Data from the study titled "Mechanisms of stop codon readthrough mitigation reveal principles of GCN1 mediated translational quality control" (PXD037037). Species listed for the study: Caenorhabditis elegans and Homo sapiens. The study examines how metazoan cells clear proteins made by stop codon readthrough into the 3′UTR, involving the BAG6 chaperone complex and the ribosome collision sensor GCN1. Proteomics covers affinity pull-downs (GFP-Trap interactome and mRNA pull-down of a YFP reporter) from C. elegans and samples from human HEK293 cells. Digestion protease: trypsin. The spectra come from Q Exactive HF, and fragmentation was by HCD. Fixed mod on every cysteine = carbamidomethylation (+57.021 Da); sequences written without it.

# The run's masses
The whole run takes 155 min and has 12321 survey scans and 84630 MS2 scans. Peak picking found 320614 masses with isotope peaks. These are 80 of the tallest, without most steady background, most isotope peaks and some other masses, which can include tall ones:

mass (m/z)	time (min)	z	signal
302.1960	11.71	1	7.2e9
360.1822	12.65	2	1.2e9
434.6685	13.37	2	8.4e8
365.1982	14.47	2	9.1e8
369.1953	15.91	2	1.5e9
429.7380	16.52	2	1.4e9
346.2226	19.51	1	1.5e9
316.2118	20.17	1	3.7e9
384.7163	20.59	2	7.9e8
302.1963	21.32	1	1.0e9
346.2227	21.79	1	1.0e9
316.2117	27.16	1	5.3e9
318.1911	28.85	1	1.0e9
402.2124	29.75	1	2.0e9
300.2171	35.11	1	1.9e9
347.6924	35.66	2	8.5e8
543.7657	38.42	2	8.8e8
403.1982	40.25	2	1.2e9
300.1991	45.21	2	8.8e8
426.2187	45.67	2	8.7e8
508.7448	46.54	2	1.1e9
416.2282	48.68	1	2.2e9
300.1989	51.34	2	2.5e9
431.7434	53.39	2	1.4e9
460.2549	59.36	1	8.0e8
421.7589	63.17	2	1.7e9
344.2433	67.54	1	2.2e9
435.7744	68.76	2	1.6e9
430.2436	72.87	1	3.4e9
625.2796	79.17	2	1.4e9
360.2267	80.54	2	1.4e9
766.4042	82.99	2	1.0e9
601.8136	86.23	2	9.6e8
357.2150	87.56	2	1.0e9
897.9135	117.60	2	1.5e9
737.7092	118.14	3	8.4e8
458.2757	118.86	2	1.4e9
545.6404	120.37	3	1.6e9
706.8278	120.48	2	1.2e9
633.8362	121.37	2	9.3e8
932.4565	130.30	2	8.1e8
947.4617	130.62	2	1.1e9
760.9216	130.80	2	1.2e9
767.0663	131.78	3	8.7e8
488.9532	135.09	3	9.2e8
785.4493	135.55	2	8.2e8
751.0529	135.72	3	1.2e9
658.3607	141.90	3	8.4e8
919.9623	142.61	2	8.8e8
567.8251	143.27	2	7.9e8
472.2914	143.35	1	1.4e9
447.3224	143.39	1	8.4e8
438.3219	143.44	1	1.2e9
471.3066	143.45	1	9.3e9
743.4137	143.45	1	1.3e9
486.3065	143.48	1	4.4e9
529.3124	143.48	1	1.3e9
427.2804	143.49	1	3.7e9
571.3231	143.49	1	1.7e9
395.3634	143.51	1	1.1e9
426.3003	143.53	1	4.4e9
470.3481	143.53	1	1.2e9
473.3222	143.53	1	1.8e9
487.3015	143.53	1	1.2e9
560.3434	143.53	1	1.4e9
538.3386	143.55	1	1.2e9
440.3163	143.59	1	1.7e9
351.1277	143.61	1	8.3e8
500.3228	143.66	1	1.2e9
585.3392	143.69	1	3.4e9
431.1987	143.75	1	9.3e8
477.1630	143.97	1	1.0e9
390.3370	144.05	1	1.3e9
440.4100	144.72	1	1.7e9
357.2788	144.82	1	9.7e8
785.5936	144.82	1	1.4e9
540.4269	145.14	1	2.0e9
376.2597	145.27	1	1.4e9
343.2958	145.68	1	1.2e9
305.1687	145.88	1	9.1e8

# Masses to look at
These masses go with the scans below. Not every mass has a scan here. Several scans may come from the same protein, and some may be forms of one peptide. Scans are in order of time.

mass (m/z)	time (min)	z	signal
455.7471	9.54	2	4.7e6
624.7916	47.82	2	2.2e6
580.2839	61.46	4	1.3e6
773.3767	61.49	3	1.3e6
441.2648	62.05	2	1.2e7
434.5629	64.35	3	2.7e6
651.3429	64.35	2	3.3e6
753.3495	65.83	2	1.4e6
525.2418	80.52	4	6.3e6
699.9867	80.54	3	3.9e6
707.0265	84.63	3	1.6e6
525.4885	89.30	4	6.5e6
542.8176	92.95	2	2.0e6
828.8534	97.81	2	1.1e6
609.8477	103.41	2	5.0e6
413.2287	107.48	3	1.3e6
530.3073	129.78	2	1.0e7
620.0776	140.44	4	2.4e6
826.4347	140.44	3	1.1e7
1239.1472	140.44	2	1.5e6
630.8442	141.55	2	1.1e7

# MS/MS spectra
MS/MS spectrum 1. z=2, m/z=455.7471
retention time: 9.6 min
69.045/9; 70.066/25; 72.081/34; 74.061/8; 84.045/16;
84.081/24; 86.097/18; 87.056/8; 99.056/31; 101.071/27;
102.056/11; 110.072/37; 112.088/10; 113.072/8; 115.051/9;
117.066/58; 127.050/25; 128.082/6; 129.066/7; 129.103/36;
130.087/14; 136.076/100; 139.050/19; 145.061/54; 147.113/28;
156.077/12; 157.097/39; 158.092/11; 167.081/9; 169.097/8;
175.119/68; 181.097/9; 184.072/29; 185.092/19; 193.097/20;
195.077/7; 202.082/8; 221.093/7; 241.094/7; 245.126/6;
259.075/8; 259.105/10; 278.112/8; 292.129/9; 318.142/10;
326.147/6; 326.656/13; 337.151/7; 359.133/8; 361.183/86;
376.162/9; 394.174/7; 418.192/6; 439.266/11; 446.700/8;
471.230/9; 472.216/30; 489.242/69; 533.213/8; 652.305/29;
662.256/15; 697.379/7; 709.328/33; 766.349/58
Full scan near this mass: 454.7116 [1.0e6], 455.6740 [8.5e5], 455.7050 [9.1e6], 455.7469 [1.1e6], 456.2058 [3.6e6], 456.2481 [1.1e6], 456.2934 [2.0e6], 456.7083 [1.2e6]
Peptide call: VNSQVAHR, very likely
Assignments:
  72.081 imm. V
  84.045 imm. Q-NH3
  87.056 imm. N
  101.071 imm. Q
  110.072 imm. H
  112.088 imm. R-NH3
  158.092 y1-NH3
  175.119 y1
  697.379 y6
Probably co-isolated: GSGGYQGER/2 at m/z 455.71, with b2 145.061, b3 202.082, b4 259.105, y3 361.183, y4 489.242, y5 652.305, y6 709.328, y7 766.349

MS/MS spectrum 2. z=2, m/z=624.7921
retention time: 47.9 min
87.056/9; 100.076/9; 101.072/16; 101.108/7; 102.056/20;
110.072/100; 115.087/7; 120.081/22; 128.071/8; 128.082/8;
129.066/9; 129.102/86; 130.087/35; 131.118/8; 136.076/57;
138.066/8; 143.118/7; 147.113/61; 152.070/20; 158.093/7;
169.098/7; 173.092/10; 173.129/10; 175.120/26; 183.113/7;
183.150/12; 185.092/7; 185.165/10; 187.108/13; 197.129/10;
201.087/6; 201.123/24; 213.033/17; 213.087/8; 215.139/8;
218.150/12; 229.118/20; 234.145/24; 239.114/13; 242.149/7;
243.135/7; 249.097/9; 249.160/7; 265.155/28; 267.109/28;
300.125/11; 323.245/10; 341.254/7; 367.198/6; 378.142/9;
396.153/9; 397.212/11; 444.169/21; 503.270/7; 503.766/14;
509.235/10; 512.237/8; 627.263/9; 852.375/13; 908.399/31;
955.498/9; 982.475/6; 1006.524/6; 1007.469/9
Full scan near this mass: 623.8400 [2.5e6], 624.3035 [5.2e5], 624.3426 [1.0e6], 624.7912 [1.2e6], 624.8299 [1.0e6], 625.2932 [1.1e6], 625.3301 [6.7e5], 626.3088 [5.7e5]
Peptide call: HEELIDDYSK, near certain
Assignments:
  101.108 imm. K
  102.056 imm. E
  110.072 imm. H
  129.102 y1-H2O
  130.087 y1-NH3
  136.076 imm. Y
  147.113 y1
  234.145 y2
  239.114 a2
  249.097 b2-H2O
  267.109 b2
  378.142 b3-H2O
  396.153 b3
  397.212 y3
  509.235 b4
  512.237 y4
  627.263 y5
  852.375 b7
  982.475 y8

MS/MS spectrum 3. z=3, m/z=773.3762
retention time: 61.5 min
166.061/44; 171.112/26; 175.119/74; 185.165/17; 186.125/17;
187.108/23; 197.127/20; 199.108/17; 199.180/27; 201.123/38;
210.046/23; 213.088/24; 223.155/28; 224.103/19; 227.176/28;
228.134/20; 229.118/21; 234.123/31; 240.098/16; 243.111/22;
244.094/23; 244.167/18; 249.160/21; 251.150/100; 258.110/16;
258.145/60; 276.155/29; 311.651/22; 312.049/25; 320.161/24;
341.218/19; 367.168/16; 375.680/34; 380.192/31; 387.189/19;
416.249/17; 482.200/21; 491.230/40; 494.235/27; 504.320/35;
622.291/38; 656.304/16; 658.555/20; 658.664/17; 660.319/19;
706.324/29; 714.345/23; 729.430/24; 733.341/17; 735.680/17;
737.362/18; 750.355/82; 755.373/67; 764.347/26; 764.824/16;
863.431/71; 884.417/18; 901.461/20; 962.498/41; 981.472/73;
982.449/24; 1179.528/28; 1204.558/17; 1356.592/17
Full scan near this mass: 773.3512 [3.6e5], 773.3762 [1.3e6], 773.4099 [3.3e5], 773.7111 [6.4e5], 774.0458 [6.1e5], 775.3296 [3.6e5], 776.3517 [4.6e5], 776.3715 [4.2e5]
Peptide call: LHENQQIVIDM[+15.9949]PEHNVEEK, near certain
Assignments:
  201.123 int. ID-CO
  223.155 a2
  229.118 int. ID
  243.111 int. NQ
  244.094 int. EN
  251.150 b2
  258.145 y2-H2O
  276.155 y2
  311.651 b5(2+)
  341.218 int. QIV
  367.168 b6-NH3(2+)
  375.680 b6(2+)
  380.192 b3
  387.189 y3-H2O
  491.230 y8(2+)
  494.235 b4
  622.291 b5
  660.319 b11-H2O(2+)
  735.680 y18(3+)
  737.362 y6-H2O
  750.355 b6
  755.373 y6
  863.431 b7
  884.417 y7
  962.498 b8
  981.472 y8
  1179.528 y10-CH4SO
  1356.592 y11

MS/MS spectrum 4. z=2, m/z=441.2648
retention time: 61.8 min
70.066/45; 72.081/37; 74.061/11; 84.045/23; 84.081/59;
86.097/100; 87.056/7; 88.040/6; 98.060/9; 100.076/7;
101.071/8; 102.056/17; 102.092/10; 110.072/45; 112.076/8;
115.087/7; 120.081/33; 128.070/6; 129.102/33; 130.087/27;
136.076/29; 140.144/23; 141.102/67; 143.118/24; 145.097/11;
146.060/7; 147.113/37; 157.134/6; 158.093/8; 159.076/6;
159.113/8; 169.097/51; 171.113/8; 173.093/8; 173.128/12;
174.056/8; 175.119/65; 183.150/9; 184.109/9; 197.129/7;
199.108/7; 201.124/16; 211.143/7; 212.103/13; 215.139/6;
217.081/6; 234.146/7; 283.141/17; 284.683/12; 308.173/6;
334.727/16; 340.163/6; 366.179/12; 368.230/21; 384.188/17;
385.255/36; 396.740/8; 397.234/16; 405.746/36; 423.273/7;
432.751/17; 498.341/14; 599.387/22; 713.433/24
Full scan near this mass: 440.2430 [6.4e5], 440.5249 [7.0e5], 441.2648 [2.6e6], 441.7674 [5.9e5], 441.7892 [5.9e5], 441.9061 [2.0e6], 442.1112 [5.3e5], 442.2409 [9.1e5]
Peptide call: no reliable match

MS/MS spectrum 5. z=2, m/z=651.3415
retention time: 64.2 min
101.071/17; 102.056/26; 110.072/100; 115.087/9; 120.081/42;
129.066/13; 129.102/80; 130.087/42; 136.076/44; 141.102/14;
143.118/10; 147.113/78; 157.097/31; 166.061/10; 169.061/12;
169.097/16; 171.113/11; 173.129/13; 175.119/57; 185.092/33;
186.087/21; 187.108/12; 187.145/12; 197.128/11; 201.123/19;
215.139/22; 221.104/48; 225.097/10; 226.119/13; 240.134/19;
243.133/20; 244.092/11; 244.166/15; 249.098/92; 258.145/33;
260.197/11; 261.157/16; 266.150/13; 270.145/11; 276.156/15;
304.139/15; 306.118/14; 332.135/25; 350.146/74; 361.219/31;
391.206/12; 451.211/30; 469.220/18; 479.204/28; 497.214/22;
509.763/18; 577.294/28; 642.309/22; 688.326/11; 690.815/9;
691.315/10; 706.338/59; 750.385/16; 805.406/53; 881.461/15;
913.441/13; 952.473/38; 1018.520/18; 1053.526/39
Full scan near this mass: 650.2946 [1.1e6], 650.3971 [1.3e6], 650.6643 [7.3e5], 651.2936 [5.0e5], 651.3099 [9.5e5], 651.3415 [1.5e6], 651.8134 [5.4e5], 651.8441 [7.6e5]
Peptide call: SPVHSLEYIEK, near certain
Assignments:
  102.056 imm. E
  110.072 imm. H
  129.102 y1-H2O
  130.087 y1-NH3
  136.076 imm. Y
  147.113 y1
  157.097 a2
  185.092 b2
  258.145 y2-H2O
  266.150 b3-H2O
  276.156 y2
  509.763 y8(2+)
  750.385 b7
  881.461 y7
  913.441 b8
  1018.520 y8

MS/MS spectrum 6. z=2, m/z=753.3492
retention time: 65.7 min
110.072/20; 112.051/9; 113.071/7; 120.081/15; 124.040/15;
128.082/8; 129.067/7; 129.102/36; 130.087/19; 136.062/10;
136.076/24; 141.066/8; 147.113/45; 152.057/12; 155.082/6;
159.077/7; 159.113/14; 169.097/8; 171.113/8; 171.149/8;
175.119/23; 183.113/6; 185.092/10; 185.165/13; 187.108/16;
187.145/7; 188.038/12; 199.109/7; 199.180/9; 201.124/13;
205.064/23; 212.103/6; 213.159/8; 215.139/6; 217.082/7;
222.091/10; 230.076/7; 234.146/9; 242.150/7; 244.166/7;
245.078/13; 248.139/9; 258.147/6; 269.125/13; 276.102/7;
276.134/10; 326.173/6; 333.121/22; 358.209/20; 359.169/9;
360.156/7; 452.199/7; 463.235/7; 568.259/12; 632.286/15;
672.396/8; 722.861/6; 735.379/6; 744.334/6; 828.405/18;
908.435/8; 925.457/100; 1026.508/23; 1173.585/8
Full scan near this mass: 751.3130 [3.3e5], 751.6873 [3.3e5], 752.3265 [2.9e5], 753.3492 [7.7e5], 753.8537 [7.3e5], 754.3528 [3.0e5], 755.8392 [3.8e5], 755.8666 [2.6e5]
Peptide call: GM[+15.9949]QFTPPVNCPNK, near certain
Assignments:
  120.081 imm. F
  129.102 y1-H2O
  130.087 y1-NH3
  141.066 b2-CH4SO
  147.113 y1
  205.064 b2
  269.125 b3-CH4SO
  333.121 b3
  358.209 y3
  463.235 y8(2+)
  568.259 int. PPVNC
  632.286 y5
  744.334 precursor-H2O(2+)
  828.405 y7
  908.435 y8-NH3
  925.457 y8
  1026.508 y9
  1173.585 y10

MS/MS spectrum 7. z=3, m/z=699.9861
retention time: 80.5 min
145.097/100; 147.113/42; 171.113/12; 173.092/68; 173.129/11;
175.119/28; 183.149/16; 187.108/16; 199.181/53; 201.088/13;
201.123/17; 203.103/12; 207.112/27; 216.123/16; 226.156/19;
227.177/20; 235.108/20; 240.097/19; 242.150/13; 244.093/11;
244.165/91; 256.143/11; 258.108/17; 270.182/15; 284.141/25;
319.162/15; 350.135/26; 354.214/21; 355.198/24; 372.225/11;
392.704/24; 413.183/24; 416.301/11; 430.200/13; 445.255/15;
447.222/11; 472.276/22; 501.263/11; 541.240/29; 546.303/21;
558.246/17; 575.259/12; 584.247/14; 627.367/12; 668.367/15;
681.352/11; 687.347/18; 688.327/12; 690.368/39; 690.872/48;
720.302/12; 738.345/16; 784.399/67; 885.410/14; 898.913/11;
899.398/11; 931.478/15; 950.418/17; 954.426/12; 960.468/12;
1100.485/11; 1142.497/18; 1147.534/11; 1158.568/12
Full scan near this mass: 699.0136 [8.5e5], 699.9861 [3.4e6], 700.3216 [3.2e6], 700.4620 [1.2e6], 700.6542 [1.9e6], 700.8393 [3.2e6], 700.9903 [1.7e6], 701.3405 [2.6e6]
Peptide call: TAENGHFGHSEFPWEQPK, near certain
Assignments:
  145.097 a2
  147.113 y1
  173.092 b2
  226.156 y2-H2O
  244.165 y2
  354.214 y3-H2O
  355.198 y3-NH3
  372.225 y3
  392.704 y6(2+)
  413.183 int. PWE
  501.263 y4
  541.240 int. PWEQ
  584.247 b11(2+)
  687.347 y5
  784.399 y6
  898.913 y15(2+)
  931.478 y7
  954.426 y16-H2O(2+)
  1147.534 y9

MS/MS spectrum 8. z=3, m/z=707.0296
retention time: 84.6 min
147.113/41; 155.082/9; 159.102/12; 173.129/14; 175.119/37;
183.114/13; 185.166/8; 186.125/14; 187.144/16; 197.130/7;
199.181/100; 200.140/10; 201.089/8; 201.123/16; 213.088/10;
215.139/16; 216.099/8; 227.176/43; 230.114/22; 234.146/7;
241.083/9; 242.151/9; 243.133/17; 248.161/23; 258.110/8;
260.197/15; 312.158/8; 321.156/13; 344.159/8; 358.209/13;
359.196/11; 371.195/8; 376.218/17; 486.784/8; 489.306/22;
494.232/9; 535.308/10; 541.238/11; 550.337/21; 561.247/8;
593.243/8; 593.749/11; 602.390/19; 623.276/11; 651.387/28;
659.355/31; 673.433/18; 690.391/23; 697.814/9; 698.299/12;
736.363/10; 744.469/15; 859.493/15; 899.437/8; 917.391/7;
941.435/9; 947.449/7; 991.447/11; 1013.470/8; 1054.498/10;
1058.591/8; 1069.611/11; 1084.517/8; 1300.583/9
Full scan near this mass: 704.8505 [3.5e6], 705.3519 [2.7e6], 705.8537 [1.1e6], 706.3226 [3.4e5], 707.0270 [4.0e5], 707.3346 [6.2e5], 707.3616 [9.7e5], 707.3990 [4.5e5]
Peptide call: LLEEGKDEM[+15.9949]AQDAALLQTK, near certain
Assignments:
  147.113 y1
  199.181 a2
  227.176 b2
  248.161 y2
  258.110 int. DAA
  358.209 y3-H2O
  359.196 y3-NH3
  371.195 int. DAAL
  376.218 y3
  489.306 y4
  602.390 y5
  673.433 y6
  744.469 y7
  859.493 y8
  1058.591 y10

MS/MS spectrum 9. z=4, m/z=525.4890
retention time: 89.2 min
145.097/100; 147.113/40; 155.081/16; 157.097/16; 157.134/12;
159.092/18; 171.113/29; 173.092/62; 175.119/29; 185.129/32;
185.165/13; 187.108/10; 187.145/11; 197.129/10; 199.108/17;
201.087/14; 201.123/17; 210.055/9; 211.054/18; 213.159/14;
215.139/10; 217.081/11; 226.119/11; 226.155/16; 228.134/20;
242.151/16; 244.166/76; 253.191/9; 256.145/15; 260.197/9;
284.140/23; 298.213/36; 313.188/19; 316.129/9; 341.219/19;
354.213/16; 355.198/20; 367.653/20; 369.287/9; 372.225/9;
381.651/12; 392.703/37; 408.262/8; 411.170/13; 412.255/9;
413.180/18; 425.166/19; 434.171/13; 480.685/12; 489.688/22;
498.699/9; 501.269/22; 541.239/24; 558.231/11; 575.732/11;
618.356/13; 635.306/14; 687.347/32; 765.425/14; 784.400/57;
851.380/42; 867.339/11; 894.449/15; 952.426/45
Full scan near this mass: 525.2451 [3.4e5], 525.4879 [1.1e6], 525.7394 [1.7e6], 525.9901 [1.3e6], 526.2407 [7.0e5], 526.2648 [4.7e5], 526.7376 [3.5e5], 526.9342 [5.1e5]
Against scan 7, this peptide measures about 0.99 Da heavier. Recurring here: that scan's b2, y1, y2, y3, y4, y5, y6 and y6(2+).
Peptide call: TAEN[+0.9840]GHFGHSEFPWEQPK, likely
Assignments:
  145.097 a2
  147.113 y1
  155.081 b2-H2O
  159.092 imm. W
  173.092 b2
  226.155 y2-H2O
  244.166 y2
  354.213 y3-H2O
  355.198 y3-NH3
  372.225 y3
  392.703 y6(2+)
  413.180 int. PWE
  501.269 y4
  541.239 int. PWEQ
  575.732 b11-H2O(2+)
  687.347 y5
  784.400 y6

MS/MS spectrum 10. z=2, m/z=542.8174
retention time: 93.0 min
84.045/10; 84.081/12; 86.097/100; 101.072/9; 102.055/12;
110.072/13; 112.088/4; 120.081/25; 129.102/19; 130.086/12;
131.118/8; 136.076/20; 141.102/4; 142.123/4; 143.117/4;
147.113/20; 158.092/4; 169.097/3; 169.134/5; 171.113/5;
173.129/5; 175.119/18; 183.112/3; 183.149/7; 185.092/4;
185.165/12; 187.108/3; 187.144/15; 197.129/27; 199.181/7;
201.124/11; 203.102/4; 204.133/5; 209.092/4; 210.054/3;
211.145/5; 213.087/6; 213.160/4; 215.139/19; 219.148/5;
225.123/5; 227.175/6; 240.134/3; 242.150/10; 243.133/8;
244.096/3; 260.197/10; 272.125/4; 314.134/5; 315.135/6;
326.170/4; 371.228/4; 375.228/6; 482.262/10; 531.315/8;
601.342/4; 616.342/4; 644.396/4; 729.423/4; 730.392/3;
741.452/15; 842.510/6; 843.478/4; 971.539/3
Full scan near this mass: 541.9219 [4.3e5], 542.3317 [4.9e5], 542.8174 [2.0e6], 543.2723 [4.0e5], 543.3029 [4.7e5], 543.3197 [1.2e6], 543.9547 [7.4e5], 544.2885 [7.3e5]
Peptide call: ITEPIGVDIK, near certain
Assignments:
  84.045 imm. E-H2O
  84.081 imm. K-NH3
  86.097 imm. L/I
  102.055 imm. E
  129.102 y1-H2O
  130.086 y1-NH3
  143.117 int. IG-CO
  147.113 y1
  171.113 int. IG
  183.149 int. PI-CO
  187.144 a2
  197.129 b2-H2O
  211.145 int. PI
  215.139 b2
  260.197 y2
  272.125 int. GVD
  326.170 b3-H2O
  371.228 y7(2+)
  375.228 y3
  482.262 int. PIGVD
  531.315 y5
  644.396 y6
  741.452 y7
  971.539 y9

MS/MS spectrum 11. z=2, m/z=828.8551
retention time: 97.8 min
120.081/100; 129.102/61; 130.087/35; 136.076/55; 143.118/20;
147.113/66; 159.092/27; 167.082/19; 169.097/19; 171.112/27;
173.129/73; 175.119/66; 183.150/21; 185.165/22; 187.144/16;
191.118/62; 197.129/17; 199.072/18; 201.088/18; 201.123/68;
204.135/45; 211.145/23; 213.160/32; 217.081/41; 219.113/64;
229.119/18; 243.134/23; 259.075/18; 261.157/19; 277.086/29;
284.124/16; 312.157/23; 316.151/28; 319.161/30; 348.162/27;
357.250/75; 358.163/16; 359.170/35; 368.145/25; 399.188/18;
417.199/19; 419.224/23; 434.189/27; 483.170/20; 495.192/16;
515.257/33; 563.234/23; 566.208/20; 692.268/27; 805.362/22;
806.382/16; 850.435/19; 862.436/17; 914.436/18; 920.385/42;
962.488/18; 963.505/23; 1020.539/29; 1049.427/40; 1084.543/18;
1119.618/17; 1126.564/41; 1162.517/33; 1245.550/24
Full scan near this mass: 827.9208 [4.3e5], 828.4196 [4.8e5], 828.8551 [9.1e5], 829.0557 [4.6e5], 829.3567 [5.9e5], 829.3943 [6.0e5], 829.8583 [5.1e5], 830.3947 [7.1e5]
Peptide call: FAEM[+15.9949]LEDLEEDDGK, near certain
Assignments:
  120.081 imm. F
  129.102 y1-H2O
  130.087 y1-NH3
  147.113 y1
  191.118 a2
  204.135 y2
  219.113 b2
  319.161 y3
  358.163 int. LED
  434.189 y4
  495.192 b4
  563.234 y5
  692.268 y6
  805.362 y7
  920.385 y8
  1049.427 y9
  1162.517 y10
  1245.550 y11-CH4SO

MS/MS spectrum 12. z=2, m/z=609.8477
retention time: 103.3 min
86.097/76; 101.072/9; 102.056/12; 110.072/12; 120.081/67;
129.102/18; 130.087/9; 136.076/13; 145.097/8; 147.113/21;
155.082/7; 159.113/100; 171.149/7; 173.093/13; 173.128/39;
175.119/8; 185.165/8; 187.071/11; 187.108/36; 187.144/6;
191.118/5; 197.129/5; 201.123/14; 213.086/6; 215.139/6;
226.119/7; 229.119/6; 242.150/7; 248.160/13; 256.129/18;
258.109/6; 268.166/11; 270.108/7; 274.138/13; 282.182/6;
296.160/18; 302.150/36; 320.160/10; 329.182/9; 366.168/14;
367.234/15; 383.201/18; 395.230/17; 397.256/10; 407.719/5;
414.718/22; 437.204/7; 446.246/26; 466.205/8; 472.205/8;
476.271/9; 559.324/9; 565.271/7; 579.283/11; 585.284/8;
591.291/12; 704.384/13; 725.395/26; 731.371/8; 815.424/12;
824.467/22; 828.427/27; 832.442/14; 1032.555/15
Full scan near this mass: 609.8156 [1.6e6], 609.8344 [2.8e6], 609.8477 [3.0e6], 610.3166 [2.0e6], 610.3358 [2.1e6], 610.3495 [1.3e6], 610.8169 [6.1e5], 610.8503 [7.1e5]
Peptide call: [-17.0265]-QAIVVNVDHIK, near certain
Assignments:
  86.097 imm. L/I
  101.072 imm. Q
  110.072 imm. H
  129.102 y1-H2O
  130.087 y1-NH3
  147.113 y1
  155.082 a2
  268.166 a3
  296.160 b3
  367.234 a4
  395.230 b4
  397.256 y3
  466.205 int. NVDH
  725.395 y6
  824.467 y7
Probably co-isolated: SVSIQLDDITK/2 at m/z 609.83, with b2 187.108, y2 248.160, b3 274.138, y4 476.271, y6 704.384, y7 832.442, y9 1032.555

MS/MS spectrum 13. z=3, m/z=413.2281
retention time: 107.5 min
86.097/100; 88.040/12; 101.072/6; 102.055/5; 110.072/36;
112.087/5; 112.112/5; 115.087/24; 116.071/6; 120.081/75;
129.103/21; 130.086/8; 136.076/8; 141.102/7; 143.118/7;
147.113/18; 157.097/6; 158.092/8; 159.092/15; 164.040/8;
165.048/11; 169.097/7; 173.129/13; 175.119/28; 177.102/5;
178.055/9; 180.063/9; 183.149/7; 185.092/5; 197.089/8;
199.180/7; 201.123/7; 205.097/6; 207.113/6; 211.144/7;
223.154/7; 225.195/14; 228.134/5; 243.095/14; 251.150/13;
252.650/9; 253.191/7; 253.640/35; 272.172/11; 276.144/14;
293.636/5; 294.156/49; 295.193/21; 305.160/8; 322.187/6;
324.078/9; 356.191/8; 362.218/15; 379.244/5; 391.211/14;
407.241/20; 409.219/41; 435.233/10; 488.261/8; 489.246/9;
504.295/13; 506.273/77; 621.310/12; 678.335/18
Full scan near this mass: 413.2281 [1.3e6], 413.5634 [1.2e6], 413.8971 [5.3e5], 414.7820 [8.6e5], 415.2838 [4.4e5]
Peptide call: GVHLPLDPSFR, near certain
Assignments:
  86.097 imm. L/I
  88.040 imm. D
  110.072 imm. H
  112.087 imm. R-NH3
  120.081 imm. F
  129.103 a2
  157.097 b2
  158.092 y1-NH3
  175.119 y1
  183.149 int. LP-CO
  185.092 int. PS
  211.144 int. LP
  223.154 int. HL-CO
  251.150 int. HL
  252.650 b5(2+)
  253.640 y4(2+)
  276.144 b3-H2O
  294.156 b3
  305.160 y2-NH3
  322.187 y2
  379.244 a4
  391.211 y3-H2O
  407.241 b4
  409.219 y3
  488.261 y4-H2O
  489.246 y4-NH3
  504.295 b5
  506.273 y4

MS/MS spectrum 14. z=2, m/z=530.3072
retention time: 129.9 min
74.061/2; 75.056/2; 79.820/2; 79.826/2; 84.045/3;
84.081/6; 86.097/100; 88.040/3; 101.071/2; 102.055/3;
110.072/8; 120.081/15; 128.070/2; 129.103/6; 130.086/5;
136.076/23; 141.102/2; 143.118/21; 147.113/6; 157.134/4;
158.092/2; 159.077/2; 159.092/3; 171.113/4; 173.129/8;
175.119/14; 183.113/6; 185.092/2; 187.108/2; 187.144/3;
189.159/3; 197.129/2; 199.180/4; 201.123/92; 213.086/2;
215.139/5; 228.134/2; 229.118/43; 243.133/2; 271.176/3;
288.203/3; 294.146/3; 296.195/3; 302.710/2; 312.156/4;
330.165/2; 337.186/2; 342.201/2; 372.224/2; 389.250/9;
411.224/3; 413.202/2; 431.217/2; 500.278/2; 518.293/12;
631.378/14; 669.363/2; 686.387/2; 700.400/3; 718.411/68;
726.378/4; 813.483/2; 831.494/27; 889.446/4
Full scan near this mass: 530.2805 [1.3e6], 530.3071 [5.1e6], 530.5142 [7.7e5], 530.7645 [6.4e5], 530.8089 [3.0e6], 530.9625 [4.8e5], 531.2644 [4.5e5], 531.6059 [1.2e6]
Peptide call: DLISLETLR, near certain
Assignments:
  74.061 imm. T
  84.045 imm. E-H2O
  86.097 imm. L/I
  88.040 a1
  102.055 imm. E
  158.092 y1-NH3
  175.119 y1
  187.144 int. TL-CO
  197.129 int. TL-H2O
  201.123 a2
  215.139 int. TL
  229.118 b2
  243.133 int. LE
  271.176 y2-NH3
  288.203 y2
  312.156 int. SLE-H2O
  330.165 int. SLE
  342.201 b3
  372.224 y3-NH3
  389.250 y3
  411.224 b4-H2O
  431.217 int. SLET
  500.278 y4-H2O
  518.293 y4
  631.378 y5
  700.400 y6-H2O
  718.411 y6
  813.483 y7-H2O
  831.494 y7

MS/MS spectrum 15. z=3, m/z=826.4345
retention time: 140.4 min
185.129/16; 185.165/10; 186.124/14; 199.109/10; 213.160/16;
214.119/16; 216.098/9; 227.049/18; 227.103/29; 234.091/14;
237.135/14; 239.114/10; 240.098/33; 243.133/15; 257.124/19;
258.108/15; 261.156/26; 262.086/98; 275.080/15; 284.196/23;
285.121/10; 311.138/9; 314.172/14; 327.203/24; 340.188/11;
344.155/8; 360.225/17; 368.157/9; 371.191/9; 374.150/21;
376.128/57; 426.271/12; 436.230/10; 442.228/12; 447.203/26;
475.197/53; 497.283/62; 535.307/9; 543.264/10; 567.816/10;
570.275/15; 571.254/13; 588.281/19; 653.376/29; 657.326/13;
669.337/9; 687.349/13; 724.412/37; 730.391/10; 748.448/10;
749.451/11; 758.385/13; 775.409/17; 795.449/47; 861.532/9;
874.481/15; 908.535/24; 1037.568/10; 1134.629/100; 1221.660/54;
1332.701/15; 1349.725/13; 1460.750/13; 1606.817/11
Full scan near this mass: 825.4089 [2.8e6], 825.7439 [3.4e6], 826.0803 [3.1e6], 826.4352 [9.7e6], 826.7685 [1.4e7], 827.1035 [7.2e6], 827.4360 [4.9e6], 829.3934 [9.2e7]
Peptide call: TCNVLVALEQQSPEIAAGVHVNK, near certain
Assignments:
  185.129 int. AL
  185.165 int. VL-CO
  186.124 int. NV-CO
  199.109 int. PE-CO
  213.160 int. VL
  214.119 int. NV
  216.098 int. QS
  227.103 int. PE
  234.091 a2
  237.135 int. VH
  240.098 int. EQ-H2O
  243.133 int. LE
  257.124 int. QQ
  258.108 int. EQ
  261.156 y2
  262.086 b2
  275.080 int. CN
  284.196 int. LVA
  314.172 int. ALE
  327.203 int. NVL
  340.188 int. PEI
  344.155 int. QQS
  360.225 y3
  371.191 int. LEQ
  374.150 int. CNV
  376.128 b3
  426.271 int. NVLV
  442.228 int. ALEQ
  447.203 a4
  475.197 b4
  497.283 y4
  567.816 y11(2+)
  570.275 b5-H2O
  571.254 b5-NH3
  588.281 b5
  653.376 y6
  669.337 b6-H2O
  687.349 b6
  724.412 y7
  730.391 y14-H2O(2+)
  758.385 b7
  795.449 y8
  908.535 y9
  1037.568 y10
  1134.629 y11
  1221.660 y12
  1332.701 y13-NH3
  1349.725 y13
  1460.750 y14-NH3
  1606.817 y15

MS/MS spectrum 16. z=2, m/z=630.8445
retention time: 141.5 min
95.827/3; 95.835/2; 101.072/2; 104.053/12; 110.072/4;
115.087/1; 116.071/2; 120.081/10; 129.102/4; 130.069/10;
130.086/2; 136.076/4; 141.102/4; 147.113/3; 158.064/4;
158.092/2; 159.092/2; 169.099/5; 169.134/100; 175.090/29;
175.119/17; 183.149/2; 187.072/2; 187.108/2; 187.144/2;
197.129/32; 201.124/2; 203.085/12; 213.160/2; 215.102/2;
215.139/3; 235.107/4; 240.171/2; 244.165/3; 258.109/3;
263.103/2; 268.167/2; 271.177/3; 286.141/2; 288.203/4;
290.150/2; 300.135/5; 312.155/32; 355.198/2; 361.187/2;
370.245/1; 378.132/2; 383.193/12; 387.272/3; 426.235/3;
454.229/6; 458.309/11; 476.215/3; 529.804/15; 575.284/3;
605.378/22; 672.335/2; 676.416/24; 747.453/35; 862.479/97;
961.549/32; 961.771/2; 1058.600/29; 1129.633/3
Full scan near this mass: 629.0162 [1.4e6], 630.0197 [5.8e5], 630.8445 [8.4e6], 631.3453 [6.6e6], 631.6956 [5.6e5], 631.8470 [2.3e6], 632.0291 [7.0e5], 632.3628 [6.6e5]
Peptide call: MAPVDAAFAVLR, near certain
Assignments:
  104.053 imm. M
  120.081 imm. F
  158.092 y1-NH3
  169.134 int. PV-CO
  175.090 a2
  175.119 y1
  187.072 int. DA
  187.108 int. VD-CO
  197.129 int. PV
  203.085 b2
  213.160 int. VL
  215.102 int. VD
  258.109 int. DAA
  268.167 int. APV
  271.177 y2-NH3
  286.141 int. VDA
  288.203 y2
  290.150 int. AAF
  300.135 b3
  312.155 int. PVD
  361.187 int. AAFA
  370.245 y3-NH3
  383.193 int. APVD
  387.272 y3
  454.229 int. PVDAA
  458.309 y4
  529.804 y10(2+)
  605.378 y5
  676.416 y6
  747.453 y7
  862.479 y8
  961.549 y9
  1058.600 y10
  1129.633 y11

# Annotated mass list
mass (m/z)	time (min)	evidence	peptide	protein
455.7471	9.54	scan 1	VNSQVAHR	sart-3
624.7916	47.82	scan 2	HEELIDDYSK	G patch domain-containing protein 11 (Q22178)
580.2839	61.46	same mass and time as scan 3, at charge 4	LHENQQIVIDM[+15.9949]PEHNVEEK	ctps-1
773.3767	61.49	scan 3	LHENQQIVIDM[+15.9949]PEHNVEEK	ctps-1
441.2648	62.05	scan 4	unassigned	-
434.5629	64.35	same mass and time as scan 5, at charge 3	SPVHSLEYIEK	F23B12.7
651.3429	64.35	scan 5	SPVHSLEYIEK	F23B12.7
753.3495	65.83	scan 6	GM[+15.9949]QFTPPVNCPNK	mcm-7
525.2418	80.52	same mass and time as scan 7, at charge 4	TAENGHFGHSEFPWEQPK	sams-1
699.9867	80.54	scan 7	TAENGHFGHSEFPWEQPK	sams-1
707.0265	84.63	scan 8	LLEEGKDEM[+15.9949]AQDAALLQTK	F23B12.7
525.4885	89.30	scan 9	TAEN[+0.9840]GHFGHSEFPWEQPK (uncertain)	sams-1, if the peptide is right
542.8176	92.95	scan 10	ITEPIGVDIK	G patch domain-containing protein 11 (Q22178)
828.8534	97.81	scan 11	FAEM[+15.9949]LEDLEEDDGK	F23B12.7
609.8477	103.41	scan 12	[-17.0265]-QAIVVNVDHIK	mcm-7
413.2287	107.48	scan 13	GVHLPLDPSFR	vps-34
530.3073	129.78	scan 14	DLISLETLR	mcm-7
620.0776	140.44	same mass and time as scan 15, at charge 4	TCNVLVALEQQSPEIAAGVHVNK	sams-1
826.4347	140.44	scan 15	TCNVLVALEQQSPEIAAGVHVNK	sams-1
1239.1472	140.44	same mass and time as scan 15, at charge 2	TCNVLVALEQQSPEIAAGVHVNK	sams-1
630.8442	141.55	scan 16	MAPVDAAFAVLR	mcm-7

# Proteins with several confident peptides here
- Scans 2 and 10: 2 peptides of G patch domain-containing protein 11 (CELE_T04H1.5, Q22178). These scans cover residues 102-111 and 145-154 of its 289 residues.
- Scans 5, 8 and 11: 3 peptides of Uncharacterized protein F23B12.7 (F23B12.7, Q19753). These scans cover residues 126-144, 179-189 and 913-926 of its 953 residues.
- Scans 6, 12, 14 and 16: 4 peptides of DNA replication licensing factor MCM7 (mcm-7, O16297). These scans cover residues 51-61, 210-222, 562-570 and 665-676 of its 730 residues.
- Scans 7 and 15: 2 peptides of Probable S-adenosylmethionine synthase 1 (sams-1, O17680). These scans cover residues 90-112 and 361-378 of its 403 residues. Scan 9 may belong here too.